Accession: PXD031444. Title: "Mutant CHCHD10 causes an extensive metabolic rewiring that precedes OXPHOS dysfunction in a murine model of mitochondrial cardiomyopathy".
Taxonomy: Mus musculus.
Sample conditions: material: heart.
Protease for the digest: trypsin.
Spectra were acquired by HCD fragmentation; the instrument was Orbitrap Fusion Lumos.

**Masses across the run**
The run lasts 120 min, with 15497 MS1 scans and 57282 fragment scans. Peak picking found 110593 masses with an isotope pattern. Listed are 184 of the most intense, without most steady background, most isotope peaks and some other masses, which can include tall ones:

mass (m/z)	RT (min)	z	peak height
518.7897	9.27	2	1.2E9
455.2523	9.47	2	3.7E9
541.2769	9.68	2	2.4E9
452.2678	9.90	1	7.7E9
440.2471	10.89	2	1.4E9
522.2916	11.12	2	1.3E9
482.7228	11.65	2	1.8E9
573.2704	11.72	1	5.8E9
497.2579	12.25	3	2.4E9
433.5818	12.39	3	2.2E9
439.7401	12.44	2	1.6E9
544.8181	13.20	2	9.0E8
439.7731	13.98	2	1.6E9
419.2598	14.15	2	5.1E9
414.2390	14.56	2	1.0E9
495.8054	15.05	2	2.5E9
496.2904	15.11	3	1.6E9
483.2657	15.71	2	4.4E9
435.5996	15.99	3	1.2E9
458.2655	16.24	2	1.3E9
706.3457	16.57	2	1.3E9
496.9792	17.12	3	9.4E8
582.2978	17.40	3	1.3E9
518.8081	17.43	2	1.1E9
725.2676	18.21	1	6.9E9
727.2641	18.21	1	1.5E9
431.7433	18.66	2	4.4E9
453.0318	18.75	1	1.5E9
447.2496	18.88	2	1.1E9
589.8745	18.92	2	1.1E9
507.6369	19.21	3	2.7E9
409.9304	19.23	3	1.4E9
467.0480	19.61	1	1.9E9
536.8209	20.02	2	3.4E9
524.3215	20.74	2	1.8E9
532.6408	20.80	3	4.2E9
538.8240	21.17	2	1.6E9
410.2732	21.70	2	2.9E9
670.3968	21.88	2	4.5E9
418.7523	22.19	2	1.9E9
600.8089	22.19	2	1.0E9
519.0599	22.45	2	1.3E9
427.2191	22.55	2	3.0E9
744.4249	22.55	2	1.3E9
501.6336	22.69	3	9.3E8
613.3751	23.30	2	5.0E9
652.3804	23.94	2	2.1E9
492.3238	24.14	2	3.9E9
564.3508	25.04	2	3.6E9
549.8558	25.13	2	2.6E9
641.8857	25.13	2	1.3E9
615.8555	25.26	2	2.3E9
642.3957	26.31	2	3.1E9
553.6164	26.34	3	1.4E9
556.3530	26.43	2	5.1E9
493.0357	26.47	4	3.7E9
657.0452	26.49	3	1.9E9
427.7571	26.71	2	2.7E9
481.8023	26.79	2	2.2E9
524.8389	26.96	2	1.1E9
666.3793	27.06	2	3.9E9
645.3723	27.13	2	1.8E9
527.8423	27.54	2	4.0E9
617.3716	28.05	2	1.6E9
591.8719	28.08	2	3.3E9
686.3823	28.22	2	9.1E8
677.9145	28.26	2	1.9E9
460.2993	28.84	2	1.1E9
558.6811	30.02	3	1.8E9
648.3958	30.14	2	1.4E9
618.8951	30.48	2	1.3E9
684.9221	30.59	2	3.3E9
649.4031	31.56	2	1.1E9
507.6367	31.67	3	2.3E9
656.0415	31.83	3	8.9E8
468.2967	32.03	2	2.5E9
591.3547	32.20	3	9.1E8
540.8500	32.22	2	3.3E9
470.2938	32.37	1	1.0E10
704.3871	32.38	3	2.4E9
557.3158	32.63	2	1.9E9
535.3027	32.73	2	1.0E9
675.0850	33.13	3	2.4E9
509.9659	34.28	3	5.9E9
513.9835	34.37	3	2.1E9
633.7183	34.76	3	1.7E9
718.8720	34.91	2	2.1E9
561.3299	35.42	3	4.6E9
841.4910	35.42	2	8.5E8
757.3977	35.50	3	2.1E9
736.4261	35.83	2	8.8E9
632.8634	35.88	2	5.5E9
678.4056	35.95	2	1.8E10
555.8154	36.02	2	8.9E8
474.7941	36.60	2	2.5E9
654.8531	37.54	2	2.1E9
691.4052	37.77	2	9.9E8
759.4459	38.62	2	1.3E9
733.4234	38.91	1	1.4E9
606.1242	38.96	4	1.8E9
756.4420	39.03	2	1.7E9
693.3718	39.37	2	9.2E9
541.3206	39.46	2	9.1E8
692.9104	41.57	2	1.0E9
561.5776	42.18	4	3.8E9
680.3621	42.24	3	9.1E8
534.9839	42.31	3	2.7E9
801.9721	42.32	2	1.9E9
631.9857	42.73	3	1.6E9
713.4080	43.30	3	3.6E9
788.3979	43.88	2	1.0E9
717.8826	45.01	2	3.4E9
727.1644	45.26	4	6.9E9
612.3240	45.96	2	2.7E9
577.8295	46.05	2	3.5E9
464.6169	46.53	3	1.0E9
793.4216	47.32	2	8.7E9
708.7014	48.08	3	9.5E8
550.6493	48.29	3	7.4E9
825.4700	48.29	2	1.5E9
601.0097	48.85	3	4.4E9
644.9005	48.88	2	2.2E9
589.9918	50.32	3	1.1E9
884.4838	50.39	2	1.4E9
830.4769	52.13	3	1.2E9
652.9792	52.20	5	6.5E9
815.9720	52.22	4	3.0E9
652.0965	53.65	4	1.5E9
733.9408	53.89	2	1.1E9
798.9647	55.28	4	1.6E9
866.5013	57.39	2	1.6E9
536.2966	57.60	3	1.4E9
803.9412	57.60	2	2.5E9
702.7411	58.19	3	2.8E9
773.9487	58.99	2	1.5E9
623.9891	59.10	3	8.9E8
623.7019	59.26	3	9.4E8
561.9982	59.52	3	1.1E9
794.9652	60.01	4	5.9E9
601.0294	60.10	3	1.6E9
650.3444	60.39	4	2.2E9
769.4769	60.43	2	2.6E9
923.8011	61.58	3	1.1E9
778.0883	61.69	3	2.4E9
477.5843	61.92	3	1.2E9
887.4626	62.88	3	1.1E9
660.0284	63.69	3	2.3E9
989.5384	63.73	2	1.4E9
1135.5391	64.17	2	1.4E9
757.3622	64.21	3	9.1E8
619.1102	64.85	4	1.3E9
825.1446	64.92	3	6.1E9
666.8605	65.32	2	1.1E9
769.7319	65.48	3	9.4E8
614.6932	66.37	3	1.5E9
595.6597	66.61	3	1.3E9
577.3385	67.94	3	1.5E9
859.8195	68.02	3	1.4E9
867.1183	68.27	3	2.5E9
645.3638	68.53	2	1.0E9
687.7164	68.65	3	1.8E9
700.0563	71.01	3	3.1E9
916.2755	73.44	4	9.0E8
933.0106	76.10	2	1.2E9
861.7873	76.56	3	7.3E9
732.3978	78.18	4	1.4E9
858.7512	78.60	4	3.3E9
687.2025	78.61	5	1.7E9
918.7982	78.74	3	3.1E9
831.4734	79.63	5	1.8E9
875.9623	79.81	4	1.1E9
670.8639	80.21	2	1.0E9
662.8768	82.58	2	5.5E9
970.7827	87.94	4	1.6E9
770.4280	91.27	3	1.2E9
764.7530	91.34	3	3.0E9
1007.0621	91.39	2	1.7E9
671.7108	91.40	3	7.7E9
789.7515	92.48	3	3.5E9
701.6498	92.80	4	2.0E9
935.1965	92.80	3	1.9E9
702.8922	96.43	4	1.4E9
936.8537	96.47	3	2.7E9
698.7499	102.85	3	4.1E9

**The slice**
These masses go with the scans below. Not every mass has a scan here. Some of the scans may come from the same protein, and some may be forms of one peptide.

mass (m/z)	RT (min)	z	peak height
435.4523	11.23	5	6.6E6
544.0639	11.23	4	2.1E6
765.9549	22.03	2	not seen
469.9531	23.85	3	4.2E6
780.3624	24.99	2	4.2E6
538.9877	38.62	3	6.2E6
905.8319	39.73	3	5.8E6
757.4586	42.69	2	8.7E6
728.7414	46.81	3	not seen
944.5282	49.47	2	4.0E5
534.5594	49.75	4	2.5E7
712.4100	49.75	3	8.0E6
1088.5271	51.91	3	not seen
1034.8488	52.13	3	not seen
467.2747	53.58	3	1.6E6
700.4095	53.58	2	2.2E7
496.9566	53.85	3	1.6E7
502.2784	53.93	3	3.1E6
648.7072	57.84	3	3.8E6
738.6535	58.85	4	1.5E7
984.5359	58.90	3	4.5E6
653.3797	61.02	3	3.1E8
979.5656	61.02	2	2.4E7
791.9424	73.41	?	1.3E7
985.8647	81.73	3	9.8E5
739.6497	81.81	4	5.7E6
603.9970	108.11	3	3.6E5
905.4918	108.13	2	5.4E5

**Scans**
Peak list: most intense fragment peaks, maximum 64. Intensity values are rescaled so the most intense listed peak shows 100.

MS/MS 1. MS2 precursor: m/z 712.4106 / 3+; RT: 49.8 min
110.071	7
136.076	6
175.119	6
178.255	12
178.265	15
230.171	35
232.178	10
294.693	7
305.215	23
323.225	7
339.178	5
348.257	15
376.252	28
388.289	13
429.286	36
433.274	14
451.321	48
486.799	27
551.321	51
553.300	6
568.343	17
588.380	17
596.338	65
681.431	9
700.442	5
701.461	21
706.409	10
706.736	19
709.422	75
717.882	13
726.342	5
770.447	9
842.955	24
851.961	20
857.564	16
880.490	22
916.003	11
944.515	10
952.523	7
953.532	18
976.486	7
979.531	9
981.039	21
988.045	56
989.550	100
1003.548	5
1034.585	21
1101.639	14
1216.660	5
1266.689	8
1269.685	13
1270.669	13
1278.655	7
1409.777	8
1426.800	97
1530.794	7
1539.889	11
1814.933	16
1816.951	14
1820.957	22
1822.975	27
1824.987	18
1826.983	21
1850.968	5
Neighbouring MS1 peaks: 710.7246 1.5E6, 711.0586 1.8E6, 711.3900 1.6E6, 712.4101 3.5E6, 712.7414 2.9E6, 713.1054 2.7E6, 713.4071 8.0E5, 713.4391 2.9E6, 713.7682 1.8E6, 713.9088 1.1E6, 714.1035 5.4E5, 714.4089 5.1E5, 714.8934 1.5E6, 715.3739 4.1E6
Proposed peptide: [TMTpro]-AGYIPIDEDRLHK[TMTpro]
Assignment confidence: 99%
Competing matches: none close
Fragment assignments:
immonium H 110.07
immonium Y 136.08
y2++ 294.69
whole tag 305.22
a1 348.26
b1 376.25
y4++ 429.29
b2 433.27
y1 451.32
y5++ 486.80
y6++ 551.32
a3 568.34
y2 588.38
b3 596.34
a4 681.43
y3 701.46
p-H2O+++ 706.41
p-NH3+++ 706.74
b4 709.42
b10++ 717.88
internal PIDEDR 726.34
y10++ 770.45
b12++ 842.96
y4 857.56
y12++ 880.49
b7 1034.59
y6 1101.64
y7 1216.66
b9 1278.66
y9-NH3 1409.78
y9 1426.80
y10 1539.89

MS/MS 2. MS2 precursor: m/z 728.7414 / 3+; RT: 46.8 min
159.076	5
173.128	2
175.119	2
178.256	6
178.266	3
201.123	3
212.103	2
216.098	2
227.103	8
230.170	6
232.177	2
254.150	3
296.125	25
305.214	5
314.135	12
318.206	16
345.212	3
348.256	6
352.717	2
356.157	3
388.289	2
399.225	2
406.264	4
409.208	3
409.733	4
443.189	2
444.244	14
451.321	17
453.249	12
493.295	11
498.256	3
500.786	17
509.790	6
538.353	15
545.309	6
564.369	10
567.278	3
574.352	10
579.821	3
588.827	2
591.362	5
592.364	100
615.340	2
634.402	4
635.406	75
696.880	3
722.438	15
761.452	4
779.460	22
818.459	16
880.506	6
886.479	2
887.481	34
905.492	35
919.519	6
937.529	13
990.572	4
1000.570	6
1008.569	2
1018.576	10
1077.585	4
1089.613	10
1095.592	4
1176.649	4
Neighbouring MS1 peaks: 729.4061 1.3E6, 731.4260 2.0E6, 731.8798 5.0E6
Proposed peptide: [TMTpro]-TSVPESIASAGTGSPSK[TMTpro]
Assignment confidence: 99%
Competing matches: none close
Fragment assignments:
internal AS 159.08
internal SI-CO 173.13
internal SI 201.12
internal SAG 216.10
internal PE 227.10
internal PES-H2O 296.13
whole tag 305.21
internal PES 314.14
y3++ 318.21
y4-H2O++ 352.72
b1 406.26
y1 451.32
b2 493.30
internal PESIA 498.26
y2 538.35
a3 564.37
b3-H2O 574.35
b3 592.36
y3 635.41
y4 722.44
y5-H2O 761.45
y5 779.46
b5 818.46
y6 880.51
b6-H2O 887.48
b6 905.49
y7-H2O 919.52
y7 937.53
b7-H2O 1000.57
y8 1008.57
b7 1018.58
y9-H2O 1077.59
b8 1089.61
y9 1095.59
b9 1176.65

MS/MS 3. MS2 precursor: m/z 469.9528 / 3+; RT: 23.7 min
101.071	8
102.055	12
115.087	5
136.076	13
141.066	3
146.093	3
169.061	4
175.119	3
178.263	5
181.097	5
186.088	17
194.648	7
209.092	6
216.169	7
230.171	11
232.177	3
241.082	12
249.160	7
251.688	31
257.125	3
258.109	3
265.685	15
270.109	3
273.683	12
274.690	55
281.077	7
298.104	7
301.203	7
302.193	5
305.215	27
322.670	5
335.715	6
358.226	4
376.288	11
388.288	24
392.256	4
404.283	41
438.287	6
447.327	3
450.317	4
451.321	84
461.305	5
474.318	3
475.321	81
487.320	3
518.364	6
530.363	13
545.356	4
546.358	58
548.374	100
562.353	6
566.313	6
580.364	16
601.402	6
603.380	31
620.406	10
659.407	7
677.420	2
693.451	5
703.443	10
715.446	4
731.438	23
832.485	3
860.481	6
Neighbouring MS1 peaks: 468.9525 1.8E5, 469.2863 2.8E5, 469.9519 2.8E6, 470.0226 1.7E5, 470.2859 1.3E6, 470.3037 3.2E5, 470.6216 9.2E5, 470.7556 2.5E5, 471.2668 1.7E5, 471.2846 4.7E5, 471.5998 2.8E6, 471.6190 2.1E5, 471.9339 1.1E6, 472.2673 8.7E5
Proposed peptide: [TMTpro]-VAAGQEPK[TMTpro]
Assignment confidence: 99%
Competing matches: none close
Fragment assignments:
immonium Q 101.07
immonium E 102.06
internal GQ 186.09
internal AGQ 257.13
internal QE 258.11
y2++ 274.69
whole tag 305.22
a1 376.29
b1 404.28
a2 447.33
y1 451.32
b2 475.32
a3 518.36
y2-H2O 530.36
b3 546.36
y2 548.37
b4 603.38
y3-H2O 659.41
y3 677.42
a5 703.44
b5 731.44
a6 832.49
b6 860.48

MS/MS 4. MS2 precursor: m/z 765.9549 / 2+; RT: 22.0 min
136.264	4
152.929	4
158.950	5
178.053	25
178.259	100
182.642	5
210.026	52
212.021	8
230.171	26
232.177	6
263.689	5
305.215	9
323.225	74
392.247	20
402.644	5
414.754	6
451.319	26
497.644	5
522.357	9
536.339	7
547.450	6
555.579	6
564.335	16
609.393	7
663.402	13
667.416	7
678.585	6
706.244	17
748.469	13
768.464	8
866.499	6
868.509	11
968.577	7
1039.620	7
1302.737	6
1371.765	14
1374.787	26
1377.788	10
Proposed peptide: [TMTpro]-STAVTTGSAK[TMTpro]
Assignment confidence: 99%
Competing matches: none close
Fragment assignments:
whole tag 305.22
b1 392.25
y1 451.32
y2 522.36
a3 536.34
b3 564.34
y3 609.39
b4 663.40
y6 868.51

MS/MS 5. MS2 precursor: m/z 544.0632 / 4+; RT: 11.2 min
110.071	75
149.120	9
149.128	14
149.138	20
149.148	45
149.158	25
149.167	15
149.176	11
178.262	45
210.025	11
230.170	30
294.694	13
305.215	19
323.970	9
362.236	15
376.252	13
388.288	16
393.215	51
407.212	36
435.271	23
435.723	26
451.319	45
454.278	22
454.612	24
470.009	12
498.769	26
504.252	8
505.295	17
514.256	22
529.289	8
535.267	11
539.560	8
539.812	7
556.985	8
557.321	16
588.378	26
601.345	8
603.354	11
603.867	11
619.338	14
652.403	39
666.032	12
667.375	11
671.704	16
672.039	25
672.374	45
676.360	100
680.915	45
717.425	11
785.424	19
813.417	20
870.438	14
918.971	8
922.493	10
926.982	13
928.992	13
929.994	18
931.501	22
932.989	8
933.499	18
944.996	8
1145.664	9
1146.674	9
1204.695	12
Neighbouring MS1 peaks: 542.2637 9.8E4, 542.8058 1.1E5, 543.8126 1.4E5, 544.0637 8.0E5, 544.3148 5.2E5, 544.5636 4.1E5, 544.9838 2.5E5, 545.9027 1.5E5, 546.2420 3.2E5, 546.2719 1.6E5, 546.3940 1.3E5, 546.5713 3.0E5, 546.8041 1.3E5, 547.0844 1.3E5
Proposed peptide: [TMTpro]-AEGGGHGPGK[TMTpro]EHK[TMTpro]
Assignment confidence: 99%
Competing matches: none close
Fragment assignments:
immonium H 110.07
y2++ 294.69
whole tag 305.22
b1 376.25
b6++ 407.21
y6+++ 435.27
b7++ 435.72
y1 451.32
y7+++ 454.28
y7+++ M+1 454.61
b2 505.30
b11+++ 529.29
p-H2O++++ 539.56
p-NH3++++ 539.81
y11+++ 556.99
y11+++ M+1 557.32
y2 588.38
b4 619.34
y6++ 652.40
b5 676.36
y7++ 680.92
y3 717.43
a6 785.42
b6 813.42
b7 870.44

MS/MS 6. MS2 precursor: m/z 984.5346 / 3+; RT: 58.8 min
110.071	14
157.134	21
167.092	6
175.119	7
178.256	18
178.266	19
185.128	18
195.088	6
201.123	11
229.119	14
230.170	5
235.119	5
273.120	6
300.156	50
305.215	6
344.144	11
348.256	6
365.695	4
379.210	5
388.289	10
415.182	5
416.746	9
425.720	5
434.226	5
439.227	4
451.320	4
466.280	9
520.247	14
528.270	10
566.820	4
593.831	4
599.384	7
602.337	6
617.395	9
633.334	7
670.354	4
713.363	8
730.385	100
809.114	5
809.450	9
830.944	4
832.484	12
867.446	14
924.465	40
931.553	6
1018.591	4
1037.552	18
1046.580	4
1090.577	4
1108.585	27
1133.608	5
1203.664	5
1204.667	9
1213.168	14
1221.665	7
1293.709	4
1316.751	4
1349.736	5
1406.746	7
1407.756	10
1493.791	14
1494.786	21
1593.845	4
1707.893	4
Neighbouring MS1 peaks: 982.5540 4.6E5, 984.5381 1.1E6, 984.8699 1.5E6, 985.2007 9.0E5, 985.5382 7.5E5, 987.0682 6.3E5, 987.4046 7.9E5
Proposed peptide: ALDLDPSK[TMTpro]TNVSGGAIALGHPLGGSGSR
Assignment confidence: 99%
Competing matches: none close
Fragment assignments:
immonium H 110.07
a2 157.13
internal GH-CO 167.09
y1 175.12
b2 185.13
internal GH 195.09
internal LD-CO 201.12
internal LD 229.12
internal HP 235.12
internal SGGA 273.12
b3 300.16
whole tag 305.22
internal DLD 344.14
y8++ 365.70
internal ALGH 379.21
y9++ 434.23
y6 520.25
b5 528.27
internal PSK[TMTpro]-H2O 599.38
y13-H2O++ 602.34
internal PSK[TMTpro] 617.40
y7 633.33
y8-NH3 713.36
y8 730.39
internal PSK[TMTpro]TN 832.48
y9 867.45
y10 924.47
internal PSK[TMTpro]TNV 931.55
y11 1037.55
y12-H2O 1090.58
y12 1108.59
y13-H2O 1203.66
y13 1221.67
y15 1349.74
y16 1406.75
y16 M+1 1407.76
y17 1493.79
y17 M+1 1494.79

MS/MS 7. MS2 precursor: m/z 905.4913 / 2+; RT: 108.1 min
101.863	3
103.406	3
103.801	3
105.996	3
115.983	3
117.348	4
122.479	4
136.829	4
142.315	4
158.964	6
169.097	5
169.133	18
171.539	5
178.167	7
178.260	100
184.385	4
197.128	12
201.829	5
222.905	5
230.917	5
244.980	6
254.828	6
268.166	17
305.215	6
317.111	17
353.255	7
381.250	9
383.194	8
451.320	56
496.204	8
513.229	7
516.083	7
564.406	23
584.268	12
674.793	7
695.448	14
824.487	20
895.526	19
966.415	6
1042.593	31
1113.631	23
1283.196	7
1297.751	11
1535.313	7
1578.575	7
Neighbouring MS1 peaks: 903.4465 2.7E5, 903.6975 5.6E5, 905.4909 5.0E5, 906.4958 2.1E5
Proposed peptide: SNDPVALAFAEMLK[TMTpro]
Assignment confidence: 99%
Competing matches: none close
Fragment assignments:
internal PV-CO 169.13
internal PV 197.13
internal PVA 268.17
whole tag 305.22
b3 317.11
internal PVAL 381.25
internal DPVA 383.19
y1 451.32
b5-NH3 496.20
b5 513.23
y2 564.41
b6 584.27
y3 695.45
y4 824.49
y5 895.53
y6 1042.59
y7 1113.63
y9 1297.75

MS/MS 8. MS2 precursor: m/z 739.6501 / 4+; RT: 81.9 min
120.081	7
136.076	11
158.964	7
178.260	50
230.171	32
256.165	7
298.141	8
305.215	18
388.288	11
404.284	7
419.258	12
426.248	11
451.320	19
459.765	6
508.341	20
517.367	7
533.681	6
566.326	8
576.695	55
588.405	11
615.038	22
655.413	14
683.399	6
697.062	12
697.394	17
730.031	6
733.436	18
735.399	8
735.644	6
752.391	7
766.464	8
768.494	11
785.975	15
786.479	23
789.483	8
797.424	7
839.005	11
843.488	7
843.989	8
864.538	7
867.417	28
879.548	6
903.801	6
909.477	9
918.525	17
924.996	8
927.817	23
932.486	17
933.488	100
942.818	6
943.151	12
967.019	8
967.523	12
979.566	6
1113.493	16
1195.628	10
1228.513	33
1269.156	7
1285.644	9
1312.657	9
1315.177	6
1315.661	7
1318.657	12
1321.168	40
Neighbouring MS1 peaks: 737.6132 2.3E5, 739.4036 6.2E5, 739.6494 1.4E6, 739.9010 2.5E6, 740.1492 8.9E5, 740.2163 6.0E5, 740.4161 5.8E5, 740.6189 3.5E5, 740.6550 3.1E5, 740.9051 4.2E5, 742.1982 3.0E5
Proposed peptide: [TMTpro]-NFGEDMDDERLK[TMTpro]ELFGK[TMTpro]
Assignment confidence: 99%
Competing matches: none close
Fragment assignments:
immonium F 120.08
whole tag 305.22
b1 419.26
y1 451.32
y2 508.34
y8+++ 533.68
b2 566.33
y9+++ 576.70
y10+++ 615.04
y3 655.41
y12+++ 697.06
y12+++ M+1 697.39
b13+++ 730.03
y13+++ 735.40
b4 752.39
y4 768.49
y15+++ 797.42
y9++ 864.54
b5 867.42
y11++ 979.57
b7 1113.49
y15++ 1195.63
b8 1228.51
y16++ 1269.16

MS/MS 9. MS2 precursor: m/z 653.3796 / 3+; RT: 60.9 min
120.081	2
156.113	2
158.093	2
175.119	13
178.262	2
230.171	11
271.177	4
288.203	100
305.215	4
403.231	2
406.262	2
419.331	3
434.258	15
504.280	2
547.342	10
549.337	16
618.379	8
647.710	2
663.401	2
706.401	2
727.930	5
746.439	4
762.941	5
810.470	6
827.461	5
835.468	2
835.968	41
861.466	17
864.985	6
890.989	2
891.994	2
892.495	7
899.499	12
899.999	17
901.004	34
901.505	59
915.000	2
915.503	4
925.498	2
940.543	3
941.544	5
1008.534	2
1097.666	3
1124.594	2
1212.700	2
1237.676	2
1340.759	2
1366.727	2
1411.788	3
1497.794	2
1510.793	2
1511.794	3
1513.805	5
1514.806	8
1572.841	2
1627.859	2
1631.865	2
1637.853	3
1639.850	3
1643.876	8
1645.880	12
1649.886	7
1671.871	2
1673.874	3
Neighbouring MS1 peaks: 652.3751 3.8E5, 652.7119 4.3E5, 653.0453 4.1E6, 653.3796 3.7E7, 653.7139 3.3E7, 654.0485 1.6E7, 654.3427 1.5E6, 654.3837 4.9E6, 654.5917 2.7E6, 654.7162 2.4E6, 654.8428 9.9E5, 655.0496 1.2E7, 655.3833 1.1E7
Proposed peptide: unknown

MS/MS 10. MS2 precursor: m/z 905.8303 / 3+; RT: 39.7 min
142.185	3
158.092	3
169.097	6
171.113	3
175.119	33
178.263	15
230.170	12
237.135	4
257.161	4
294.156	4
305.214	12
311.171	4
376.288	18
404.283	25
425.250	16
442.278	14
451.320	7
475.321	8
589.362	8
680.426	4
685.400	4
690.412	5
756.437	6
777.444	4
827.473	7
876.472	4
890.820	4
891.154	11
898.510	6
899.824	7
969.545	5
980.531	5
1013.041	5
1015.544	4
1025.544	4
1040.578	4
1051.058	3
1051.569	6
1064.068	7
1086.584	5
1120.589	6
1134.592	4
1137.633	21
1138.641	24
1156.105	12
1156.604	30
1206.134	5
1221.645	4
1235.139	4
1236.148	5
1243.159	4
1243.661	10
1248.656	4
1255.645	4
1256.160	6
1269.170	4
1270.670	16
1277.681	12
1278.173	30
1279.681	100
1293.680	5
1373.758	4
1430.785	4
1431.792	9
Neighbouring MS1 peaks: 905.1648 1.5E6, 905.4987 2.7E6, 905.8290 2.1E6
Proposed peptide: [TMTpro]-VANTSTQTM[Oxidation]GPR[Methyl]PAAAAAAATPAVR
Assignment confidence: 55%
Competing matches: none close
Fragment assignments:
y1-NH3 158.09
y1 175.12
y2-NH3 257.16
whole tag 305.21
internal PAAA 311.17
a1 376.29
b1 404.28
y4-NH3 425.25
y4 442.28
b2 475.32
b3 589.36
y7 685.40
b4 690.41
y8 756.44
b5 777.44
y9 827.47
y10 898.51
p-H2O+++ 899.82
y11 969.55
b17++ 980.53
y12 1040.58
b19++ 1051.57
y22++ 1064.07
y13 1137.63
y13 M+1 1138.64
y24++ 1156.60
b23++ 1221.65

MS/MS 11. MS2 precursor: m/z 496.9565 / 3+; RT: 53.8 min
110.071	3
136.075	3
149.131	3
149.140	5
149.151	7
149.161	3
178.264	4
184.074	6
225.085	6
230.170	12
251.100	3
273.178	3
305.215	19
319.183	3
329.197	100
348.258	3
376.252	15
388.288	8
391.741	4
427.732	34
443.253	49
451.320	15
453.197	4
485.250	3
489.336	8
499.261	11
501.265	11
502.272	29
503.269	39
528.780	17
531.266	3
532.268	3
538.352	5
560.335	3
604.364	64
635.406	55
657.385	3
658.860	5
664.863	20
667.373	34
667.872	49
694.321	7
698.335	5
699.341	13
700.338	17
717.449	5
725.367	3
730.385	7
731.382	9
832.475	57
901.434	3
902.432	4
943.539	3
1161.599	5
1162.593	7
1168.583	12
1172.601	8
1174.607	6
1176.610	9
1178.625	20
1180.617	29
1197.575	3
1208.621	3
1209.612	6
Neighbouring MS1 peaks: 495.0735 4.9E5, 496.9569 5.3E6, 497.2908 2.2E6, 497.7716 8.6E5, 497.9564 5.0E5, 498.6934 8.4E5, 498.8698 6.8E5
Proposed peptide: unknown

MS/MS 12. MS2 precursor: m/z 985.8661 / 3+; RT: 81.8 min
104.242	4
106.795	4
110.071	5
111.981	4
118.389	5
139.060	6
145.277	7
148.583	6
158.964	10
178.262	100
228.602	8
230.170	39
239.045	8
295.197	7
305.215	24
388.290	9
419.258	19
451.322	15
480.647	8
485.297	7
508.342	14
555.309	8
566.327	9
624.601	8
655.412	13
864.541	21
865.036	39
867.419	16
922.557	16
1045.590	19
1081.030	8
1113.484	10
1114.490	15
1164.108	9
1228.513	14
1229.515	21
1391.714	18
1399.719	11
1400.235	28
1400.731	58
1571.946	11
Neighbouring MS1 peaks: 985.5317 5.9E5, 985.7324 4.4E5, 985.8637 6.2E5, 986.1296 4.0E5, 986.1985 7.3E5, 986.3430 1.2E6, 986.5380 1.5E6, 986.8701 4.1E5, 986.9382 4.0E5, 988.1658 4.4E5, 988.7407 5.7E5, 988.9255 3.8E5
The same neutral mass as scan 8, at another charge and at about the same time. Recurring here: that scan's b2, b5, b7, b8, y1, y2, y3 and y9++.
Proposed peptide: [TMTpro]-NFGEDMDDERLK[TMTpro]ELFGK[TMTpro]
Assignment confidence: 99%
Competing matches: none close
Fragment assignments:
whole tag 305.22
b1 419.26
y1 451.32
y2 508.34
b2 566.33
y3 655.41
y9++ 864.54
y9++ M+1 865.04
b5 867.42
b7 1113.48
b8 1228.51
b8 M+1 1229.52

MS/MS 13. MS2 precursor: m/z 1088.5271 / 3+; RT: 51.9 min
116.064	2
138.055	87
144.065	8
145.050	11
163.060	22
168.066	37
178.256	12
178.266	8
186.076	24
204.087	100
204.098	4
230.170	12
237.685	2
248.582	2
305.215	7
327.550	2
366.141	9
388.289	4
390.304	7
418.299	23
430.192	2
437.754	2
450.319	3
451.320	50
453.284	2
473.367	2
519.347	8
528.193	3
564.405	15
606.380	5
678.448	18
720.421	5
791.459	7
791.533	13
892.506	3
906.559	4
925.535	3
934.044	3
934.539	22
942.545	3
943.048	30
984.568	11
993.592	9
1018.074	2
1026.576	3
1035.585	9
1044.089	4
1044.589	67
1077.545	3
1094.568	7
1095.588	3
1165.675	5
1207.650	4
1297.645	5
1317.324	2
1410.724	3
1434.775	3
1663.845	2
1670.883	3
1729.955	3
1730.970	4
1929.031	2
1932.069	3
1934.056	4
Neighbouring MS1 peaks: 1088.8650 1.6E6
Proposed peptide: [TMTpro]-ITSN[Glycan:HexNAc2Hex6]ATSDLNIK[TMTpro]
Assignment confidence: 90%
Competing matches: none close
Fragment assignments:
oxonium HexNAc fragment 138.06
oxonium HexNAc fragment 144.07
oxonium HexNAc-2H2O 168.07
oxonium HexNAc-H2O 186.08
oxonium HexNAc 204.09
whole tag 305.22
oxonium HexHexNAc 366.14
a1 390.30
b1 418.30
internal SDLN 430.19
y1 451.32
b2 519.35
oxonium Hex2HexNAc 528.19
y2 564.41
b3 606.38
y3 678.45
b4 720.42
b5 791.46
y4 791.53
b6 892.51
y5 906.56
Y0++ 943.05
y6 993.59
Y1++ 1044.59
b8-NH3 1077.55
b8 1094.57
y8 1165.68
b9 1207.65
b11 1434.78

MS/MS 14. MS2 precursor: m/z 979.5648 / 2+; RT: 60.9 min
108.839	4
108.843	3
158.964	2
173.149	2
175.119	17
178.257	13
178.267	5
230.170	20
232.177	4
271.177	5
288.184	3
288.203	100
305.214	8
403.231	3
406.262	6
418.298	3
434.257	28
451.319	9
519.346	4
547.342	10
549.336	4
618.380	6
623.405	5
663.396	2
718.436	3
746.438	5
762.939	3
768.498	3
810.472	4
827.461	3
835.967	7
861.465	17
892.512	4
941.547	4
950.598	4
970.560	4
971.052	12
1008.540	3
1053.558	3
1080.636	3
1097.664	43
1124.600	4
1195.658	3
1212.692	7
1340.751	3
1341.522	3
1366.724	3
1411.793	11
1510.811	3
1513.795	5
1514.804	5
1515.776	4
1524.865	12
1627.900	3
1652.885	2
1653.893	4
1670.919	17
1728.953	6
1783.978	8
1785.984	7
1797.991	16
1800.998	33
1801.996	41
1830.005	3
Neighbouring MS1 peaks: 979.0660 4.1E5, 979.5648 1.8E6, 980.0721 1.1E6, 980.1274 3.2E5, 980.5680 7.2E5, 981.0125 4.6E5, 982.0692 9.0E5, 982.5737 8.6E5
Proposed peptide: no peptide assigned

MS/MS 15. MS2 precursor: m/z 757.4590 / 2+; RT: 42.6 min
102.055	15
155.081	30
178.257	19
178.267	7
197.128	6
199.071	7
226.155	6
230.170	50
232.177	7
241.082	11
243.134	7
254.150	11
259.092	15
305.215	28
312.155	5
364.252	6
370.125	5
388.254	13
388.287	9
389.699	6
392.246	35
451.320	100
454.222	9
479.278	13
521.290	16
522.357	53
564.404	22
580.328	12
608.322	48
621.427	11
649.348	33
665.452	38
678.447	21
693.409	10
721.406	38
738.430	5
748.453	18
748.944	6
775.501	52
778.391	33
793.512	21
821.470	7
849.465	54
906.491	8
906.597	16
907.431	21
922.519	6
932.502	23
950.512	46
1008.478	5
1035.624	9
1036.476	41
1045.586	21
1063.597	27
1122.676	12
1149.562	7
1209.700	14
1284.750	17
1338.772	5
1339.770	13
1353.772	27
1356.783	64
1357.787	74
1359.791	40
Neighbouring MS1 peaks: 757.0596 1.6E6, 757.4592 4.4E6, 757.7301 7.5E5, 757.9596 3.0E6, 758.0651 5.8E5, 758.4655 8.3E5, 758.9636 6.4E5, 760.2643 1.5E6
Proposed peptide: [TMTpro]-SSELQTIK[TMTpro]
Assignment confidence: 99%
Competing matches: none close
Fragment assignments:
immonium E 102.06
internal EL 243.13
whole tag 305.22
a1 364.25
y4-H2O++ 388.25
b1 392.25
y1 451.32
b2 479.28
y2 564.40
a3 580.33
b3 608.32
y3 665.45
a4 693.41
b4 721.41
p-H2O++ 748.45
p-NH3++ 748.94
y4-H2O 775.50
y4 793.51
a5 821.47
b5 849.47
y5 906.60
a6 922.52
b6-H2O 932.50
b6 950.51
b7-H2O 1045.59
b7 1063.60
y7 1122.68
Another precursor seems to contribute: [TMTpro]-SEQEEELESEPGVAK[TMTpro], 3+, precursor 757.06. Ions: b2 521.29, y2 522.36, y3 621.43, b3 649.35, y4 678.45, b4 778.39, b5 907.43, b6 1036.48, b7 1149.56

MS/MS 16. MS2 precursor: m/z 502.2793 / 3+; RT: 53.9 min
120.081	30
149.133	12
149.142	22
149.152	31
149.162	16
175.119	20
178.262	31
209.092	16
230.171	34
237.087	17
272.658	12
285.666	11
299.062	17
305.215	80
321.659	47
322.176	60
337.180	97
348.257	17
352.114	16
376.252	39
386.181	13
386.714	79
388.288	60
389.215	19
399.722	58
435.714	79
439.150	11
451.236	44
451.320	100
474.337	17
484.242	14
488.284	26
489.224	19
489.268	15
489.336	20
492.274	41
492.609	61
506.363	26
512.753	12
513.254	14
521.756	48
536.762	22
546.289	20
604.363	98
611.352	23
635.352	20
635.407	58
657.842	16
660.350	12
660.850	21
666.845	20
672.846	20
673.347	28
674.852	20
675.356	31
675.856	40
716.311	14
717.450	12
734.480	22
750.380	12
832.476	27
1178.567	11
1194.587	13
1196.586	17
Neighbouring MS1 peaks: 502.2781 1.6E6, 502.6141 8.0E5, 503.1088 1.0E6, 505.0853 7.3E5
Proposed peptide: unidentified

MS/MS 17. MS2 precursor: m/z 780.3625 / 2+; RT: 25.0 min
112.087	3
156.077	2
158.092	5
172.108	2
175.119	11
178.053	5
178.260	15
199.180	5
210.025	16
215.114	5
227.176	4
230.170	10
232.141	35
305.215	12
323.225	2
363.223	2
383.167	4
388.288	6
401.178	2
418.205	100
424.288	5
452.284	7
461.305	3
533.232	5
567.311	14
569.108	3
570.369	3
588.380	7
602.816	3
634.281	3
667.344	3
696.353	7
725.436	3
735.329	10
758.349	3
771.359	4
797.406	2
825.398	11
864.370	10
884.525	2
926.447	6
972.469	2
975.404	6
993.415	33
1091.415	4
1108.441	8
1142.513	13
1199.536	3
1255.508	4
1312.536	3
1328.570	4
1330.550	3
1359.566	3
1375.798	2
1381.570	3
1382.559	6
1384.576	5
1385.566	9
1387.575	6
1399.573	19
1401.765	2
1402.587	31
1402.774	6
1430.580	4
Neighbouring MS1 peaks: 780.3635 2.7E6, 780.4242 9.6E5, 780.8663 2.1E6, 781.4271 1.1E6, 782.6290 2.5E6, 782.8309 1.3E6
Proposed peptide: [TMTpro]-FDEETTN[Deamidated]GEGR
Assignment confidence: 99%
Competing matches: none close
Fragment assignments:
immonium R-NH3 112.09
y1-NH3 158.09
y1 175.12
y2-NH3 215.11
y2 232.14
whole tag 305.22
y4-NH3 401.18
y4 418.21
a1 424.29
b1 452.28
y5 533.23
b2 567.31
y6 634.28
b3 696.35
y7 735.33
p-H2O++ 771.36
a4 797.41
b4 825.40
y8 864.37
b5 926.45
y9-H2O 975.40
y9 993.42
y10-NH3 1091.42
y10 1108.44
b7 1142.51
b8 1199.54

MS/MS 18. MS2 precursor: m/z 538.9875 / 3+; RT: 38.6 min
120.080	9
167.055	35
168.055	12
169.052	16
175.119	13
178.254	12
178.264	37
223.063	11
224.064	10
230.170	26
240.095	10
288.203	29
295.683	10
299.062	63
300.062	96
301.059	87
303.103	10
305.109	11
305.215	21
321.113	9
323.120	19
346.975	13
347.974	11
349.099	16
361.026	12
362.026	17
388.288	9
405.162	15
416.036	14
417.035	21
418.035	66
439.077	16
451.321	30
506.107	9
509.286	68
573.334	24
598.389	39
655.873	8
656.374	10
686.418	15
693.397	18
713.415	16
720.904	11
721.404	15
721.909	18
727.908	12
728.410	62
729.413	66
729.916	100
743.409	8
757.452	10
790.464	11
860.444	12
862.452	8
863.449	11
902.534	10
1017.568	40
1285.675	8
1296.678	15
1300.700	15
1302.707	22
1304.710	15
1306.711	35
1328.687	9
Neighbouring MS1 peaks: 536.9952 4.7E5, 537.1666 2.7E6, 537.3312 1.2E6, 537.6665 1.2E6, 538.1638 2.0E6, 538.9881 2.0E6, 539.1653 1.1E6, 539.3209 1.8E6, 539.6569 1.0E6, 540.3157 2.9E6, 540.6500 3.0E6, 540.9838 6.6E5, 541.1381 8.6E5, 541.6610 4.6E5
Proposed peptide: [TMTpro]-REIAQDFK[TMTpro]
Assignment confidence: 95%
Competing matches: none close
Fragment assignments:
immonium F 120.08
b2++ 295.68
whole tag 305.22
y1 451.32
b6++ 509.29
b2-NH3 573.33
y2 598.39
b3-NH3 686.42
y3 713.42
b4-NH3 757.45
b5 902.53
b6 1017.57

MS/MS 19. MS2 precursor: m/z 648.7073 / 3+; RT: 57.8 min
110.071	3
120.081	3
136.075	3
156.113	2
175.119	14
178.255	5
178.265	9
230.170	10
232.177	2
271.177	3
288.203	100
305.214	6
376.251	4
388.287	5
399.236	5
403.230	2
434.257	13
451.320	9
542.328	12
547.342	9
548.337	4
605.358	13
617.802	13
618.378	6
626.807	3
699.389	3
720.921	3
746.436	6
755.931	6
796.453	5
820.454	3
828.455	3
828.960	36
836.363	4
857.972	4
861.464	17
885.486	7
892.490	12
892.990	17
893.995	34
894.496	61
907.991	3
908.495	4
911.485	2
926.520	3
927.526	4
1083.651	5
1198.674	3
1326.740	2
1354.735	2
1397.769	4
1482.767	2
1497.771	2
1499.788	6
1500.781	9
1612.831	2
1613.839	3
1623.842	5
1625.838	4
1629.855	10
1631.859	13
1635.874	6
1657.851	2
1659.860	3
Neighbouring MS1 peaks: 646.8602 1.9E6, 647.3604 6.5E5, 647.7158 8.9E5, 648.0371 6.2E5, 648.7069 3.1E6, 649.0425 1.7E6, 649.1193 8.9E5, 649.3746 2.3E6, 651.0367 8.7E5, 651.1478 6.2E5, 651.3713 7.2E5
Proposed peptide: [TMTpro]-EIAQDFK[TMTpro]TDLR
Assignment confidence: 99%
Competing matches: none close
Fragment assignments:
immonium F 120.08
y1 175.12
y2-NH3 271.18
y2 288.20
whole tag 305.21
y3 403.23
b1 434.26
y6++ 542.33
b2 547.34
b3 618.38
y9++ 699.39
b7++ 720.92
b4 746.44
y10++ 755.93
internal DFK[TMTpro]T 796.45
b9++ 828.96
b5 861.46
y6 1083.65
y7 1198.67
y8 1326.74
y9 1397.77

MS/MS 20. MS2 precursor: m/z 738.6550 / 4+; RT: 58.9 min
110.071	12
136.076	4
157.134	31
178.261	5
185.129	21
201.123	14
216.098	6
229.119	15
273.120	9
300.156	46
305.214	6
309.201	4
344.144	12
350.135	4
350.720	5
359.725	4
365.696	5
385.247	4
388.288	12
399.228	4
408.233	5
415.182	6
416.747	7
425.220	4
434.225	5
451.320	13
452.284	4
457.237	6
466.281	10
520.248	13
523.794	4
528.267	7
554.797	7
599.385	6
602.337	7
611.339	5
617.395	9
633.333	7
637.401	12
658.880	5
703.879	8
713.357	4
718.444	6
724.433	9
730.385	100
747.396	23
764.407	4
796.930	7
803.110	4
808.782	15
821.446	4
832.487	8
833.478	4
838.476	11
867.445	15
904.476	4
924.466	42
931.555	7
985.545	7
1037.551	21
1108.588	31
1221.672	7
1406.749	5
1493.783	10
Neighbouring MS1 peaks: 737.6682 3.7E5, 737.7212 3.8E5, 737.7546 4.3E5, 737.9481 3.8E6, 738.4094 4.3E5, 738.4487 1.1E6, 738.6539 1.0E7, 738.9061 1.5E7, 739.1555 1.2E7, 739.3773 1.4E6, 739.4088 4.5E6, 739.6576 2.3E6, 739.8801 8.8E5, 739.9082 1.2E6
Same neutral mass as scan 6, in a different charge state and at about the same time. Recurring here: scan 6's y9, y9++, y10, y11, y12, y13, y16 and y17.
Proposed peptide: ALDLDPSK[TMTpro]TNVSGGAIALGHPLGGSGSR
Assignment confidence: 99%
Competing matches: none close
Fragment assignments:
immonium H 110.07
a2 157.13
b2 185.13
internal LD-CO 201.12
internal TN 216.10
internal LD 229.12
internal SGGA 273.12
b3 300.16
whole tag 305.21
internal DLD 344.14
y8++ 365.70
y9-H2O++ 425.22
y9++ 434.23
y6 520.25
b5 528.27
y12++ 554.80
internal PSK[TMTpro]-H2O 599.39
y13-H2O++ 602.34
y13++ 611.34
internal PSK[TMTpro] 617.40
y7 633.33
y16++ 703.88
y8-NH3 713.36
internal PSK[TMTpro]T 718.44
y8 730.39
y17++ 747.40
y18++ 796.93
y23+++ 808.78
b14-H2O++ 821.45
internal PSK[TMTpro]TN 832.49
y9 867.45
y20++ 904.48
y10 924.47
internal PSK[TMTpro]TNV 931.56
y11 1037.55
y12 1108.59
y13 1221.67
y16 1406.75
y17 1493.78

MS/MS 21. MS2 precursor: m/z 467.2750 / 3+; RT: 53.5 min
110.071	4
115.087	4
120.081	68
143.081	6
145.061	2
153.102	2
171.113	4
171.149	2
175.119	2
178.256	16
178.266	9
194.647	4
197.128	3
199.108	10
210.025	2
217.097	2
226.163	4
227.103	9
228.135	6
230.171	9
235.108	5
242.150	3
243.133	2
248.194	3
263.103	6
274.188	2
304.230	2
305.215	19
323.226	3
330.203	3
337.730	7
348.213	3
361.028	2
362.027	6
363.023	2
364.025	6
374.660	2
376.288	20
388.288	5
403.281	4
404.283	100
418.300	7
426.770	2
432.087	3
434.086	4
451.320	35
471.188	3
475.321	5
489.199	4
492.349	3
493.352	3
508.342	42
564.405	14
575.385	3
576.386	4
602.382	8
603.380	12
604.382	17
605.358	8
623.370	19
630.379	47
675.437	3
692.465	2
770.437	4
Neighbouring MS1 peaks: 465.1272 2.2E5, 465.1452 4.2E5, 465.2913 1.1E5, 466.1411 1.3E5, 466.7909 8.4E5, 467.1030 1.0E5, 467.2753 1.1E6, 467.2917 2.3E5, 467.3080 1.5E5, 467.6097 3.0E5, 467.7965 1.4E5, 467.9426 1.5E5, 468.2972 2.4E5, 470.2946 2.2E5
Proposed peptide: [TMTpro]-VPEFDGK[TMTpro]
Assignment confidence: 90%
Competing matches: none close
Fragment assignments:
immonium F 120.08
internal PE-CO 199.11
y1++ 226.16
internal PE 227.10
internal FD-CO 235.11
internal FD 263.10
whole tag 305.22
a1 376.29
b1 404.28
y1 451.32
internal PEFD 489.20
y2 508.34
a3 602.38
y3-H2O 605.36
y3 623.37
b3 630.38
y4 770.44

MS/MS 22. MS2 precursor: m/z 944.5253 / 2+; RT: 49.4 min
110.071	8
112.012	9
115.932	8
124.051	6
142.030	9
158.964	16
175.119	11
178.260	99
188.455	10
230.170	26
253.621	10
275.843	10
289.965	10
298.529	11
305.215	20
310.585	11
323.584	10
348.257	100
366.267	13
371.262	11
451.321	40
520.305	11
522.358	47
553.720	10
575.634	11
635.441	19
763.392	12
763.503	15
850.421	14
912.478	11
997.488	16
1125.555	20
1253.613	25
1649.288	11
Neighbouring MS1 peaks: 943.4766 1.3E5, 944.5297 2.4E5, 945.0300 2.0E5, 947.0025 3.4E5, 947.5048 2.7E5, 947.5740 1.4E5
Proposed peptide: [TMTpro]-GASENSFQQLAK[TMTpro]
Assignment confidence: 99%
Competing matches: none close
Fragment assignments:
whole tag 305.22
y1 451.32
b3 520.31
y2 522.36
y3 635.44
b5 763.39
y4 763.50
b6 850.42
b7 997.49
b8 1125.56
b9 1253.61

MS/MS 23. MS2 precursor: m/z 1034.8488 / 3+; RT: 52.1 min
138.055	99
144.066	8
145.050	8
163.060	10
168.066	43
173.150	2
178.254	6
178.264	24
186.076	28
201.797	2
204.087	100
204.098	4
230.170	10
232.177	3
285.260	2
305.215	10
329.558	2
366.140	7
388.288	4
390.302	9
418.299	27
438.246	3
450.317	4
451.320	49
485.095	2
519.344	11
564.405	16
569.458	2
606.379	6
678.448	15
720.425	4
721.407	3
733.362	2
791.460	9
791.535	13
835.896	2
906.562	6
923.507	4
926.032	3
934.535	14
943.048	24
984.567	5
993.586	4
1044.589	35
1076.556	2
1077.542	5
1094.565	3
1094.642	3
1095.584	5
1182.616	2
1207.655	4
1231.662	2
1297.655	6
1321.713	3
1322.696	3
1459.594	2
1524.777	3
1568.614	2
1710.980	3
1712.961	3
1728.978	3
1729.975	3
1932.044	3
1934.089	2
Proposed peptide: [TMTpro]-ITSN[Glycan:HexNAc2Hex5]ATSDLNIK[TMTpro] via the M+1 peak
Assignment confidence: 90%
Competing matches: none close
Fragment assignments:
oxonium HexNAc fragment 138.06
oxonium HexNAc fragment 144.07
oxonium HexNAc-2H2O 168.07
oxonium HexNAc-H2O 186.08
oxonium HexNAc 204.09
whole tag 305.22
oxonium HexHexNAc 366.14
a1 390.30
b1 418.30
y1 451.32
b2 519.34
y2 564.41
b3 606.38
y3 678.45
b4 720.43
b5 791.46
y4 791.54
y5 906.56
Y0++ 943.05
y6 993.59
Y1++ 1044.59
b8-H2O 1076.56
b8-NH3 1077.54
b8 1094.57
y7 1094.64
b9 1207.66
b10 1321.71

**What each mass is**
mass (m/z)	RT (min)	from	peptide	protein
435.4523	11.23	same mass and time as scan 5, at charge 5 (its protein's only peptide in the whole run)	[TMTpro]-AEGGGHGPGK[TMTpro]EHK[TMTpro]	Prkab2 (rests on one peptide)
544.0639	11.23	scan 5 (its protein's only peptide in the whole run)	[TMTpro]-AEGGGHGPGK[TMTpro]EHK[TMTpro]	Prkab2 (rests on one peptide)
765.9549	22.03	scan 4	[TMTpro]-STAVTTGSAK[TMTpro]	Raly
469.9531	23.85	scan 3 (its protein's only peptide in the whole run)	[TMTpro]-VAAGQEPK[TMTpro]	Hint3 (rests on one peptide)
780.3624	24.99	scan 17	[TMTpro]-FDEETTN[Deamidated]GEGR	Tmod2
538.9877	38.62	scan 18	[TMTpro]-REIAQDFK[TMTpro]	H3-3a (or a close relative)
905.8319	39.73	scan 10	[TMTpro]-VANTSTQTM[Oxidation]GPR[Methyl]PAAAAAAATPAVR (uncertain)	Pabpc1, if the peptide is right
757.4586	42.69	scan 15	[TMTpro]-SSELQTIK[TMTpro]	Raly
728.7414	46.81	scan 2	[TMTpro]-TSVPESIASAGTGSPSK[TMTpro]	Limch1
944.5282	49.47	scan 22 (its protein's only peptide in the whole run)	[TMTpro]-GASENSFQQLAK[TMTpro]	Ifi47 (rests on one peptide)
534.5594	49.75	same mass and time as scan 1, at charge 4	[TMTpro]-AGYIPIDEDRLHK[TMTpro]	Sgcb
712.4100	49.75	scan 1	[TMTpro]-AGYIPIDEDRLHK[TMTpro]	Sgcb
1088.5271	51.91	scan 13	[TMTpro]-ITSN[Glycan:HexNAc2Hex6]ATSDLNIK[TMTpro]	Sgcb
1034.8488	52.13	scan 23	[TMTpro]-ITSN[Glycan:HexNAc2Hex5]ATSDLNIK[TMTpro] via the M+1 peak	Sgcb
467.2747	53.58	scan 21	[TMTpro]-VPEFDGK[TMTpro]	Pdp1
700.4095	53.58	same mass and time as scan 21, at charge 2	[TMTpro]-VPEFDGK[TMTpro]	Pdp1
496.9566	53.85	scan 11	no label	-
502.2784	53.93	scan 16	no label	-
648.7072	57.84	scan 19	[TMTpro]-EIAQDFK[TMTpro]TDLR	H3-3a (or a close relative)
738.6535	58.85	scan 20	ALDLDPSK[TMTpro]TNVSGGAIALGHPLGGSGSR	Acaa2
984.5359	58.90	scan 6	ALDLDPSK[TMTpro]TNVSGGAIALGHPLGGSGSR	Acaa2
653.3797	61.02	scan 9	no label	-
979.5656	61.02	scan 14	no label	-
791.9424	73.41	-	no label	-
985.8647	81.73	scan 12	[TMTpro]-NFGEDMDDERLK[TMTpro]ELFGK[TMTpro]	Pabpc1
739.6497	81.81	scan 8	[TMTpro]-NFGEDMDDERLK[TMTpro]ELFGK[TMTpro]	Pabpc1
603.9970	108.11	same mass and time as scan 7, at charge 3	SNDPVALAFAEMLK[TMTpro]	Tmod2
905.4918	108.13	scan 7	SNDPVALAFAEMLK[TMTpro]	Tmod2

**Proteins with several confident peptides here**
- Scans 1, 13 and 23: 2 peptides of Beta-sarcoglycan (Sgcb, P82349). These scans cover residues 44-56 and 210-221 of its 320 residues.
- Scans 4 and 15: 2 peptides of RNA-binding protein Raly (Raly, Q64012). These scans cover residues 170-179 and 184-191 of its 312 residues.
- Scans 7 and 17: 2 peptides of Tropomodulin-2 (Tmod2, Q9JKK7). These scans cover residues 149-159 and 238-251 of its 351 residues.
- Scans 18 and 19: 2 peptides of Histone H3.3 (H3-3a, P84244). These scans cover residues 73-84 of its 136 residues. Each could also come from a close relative.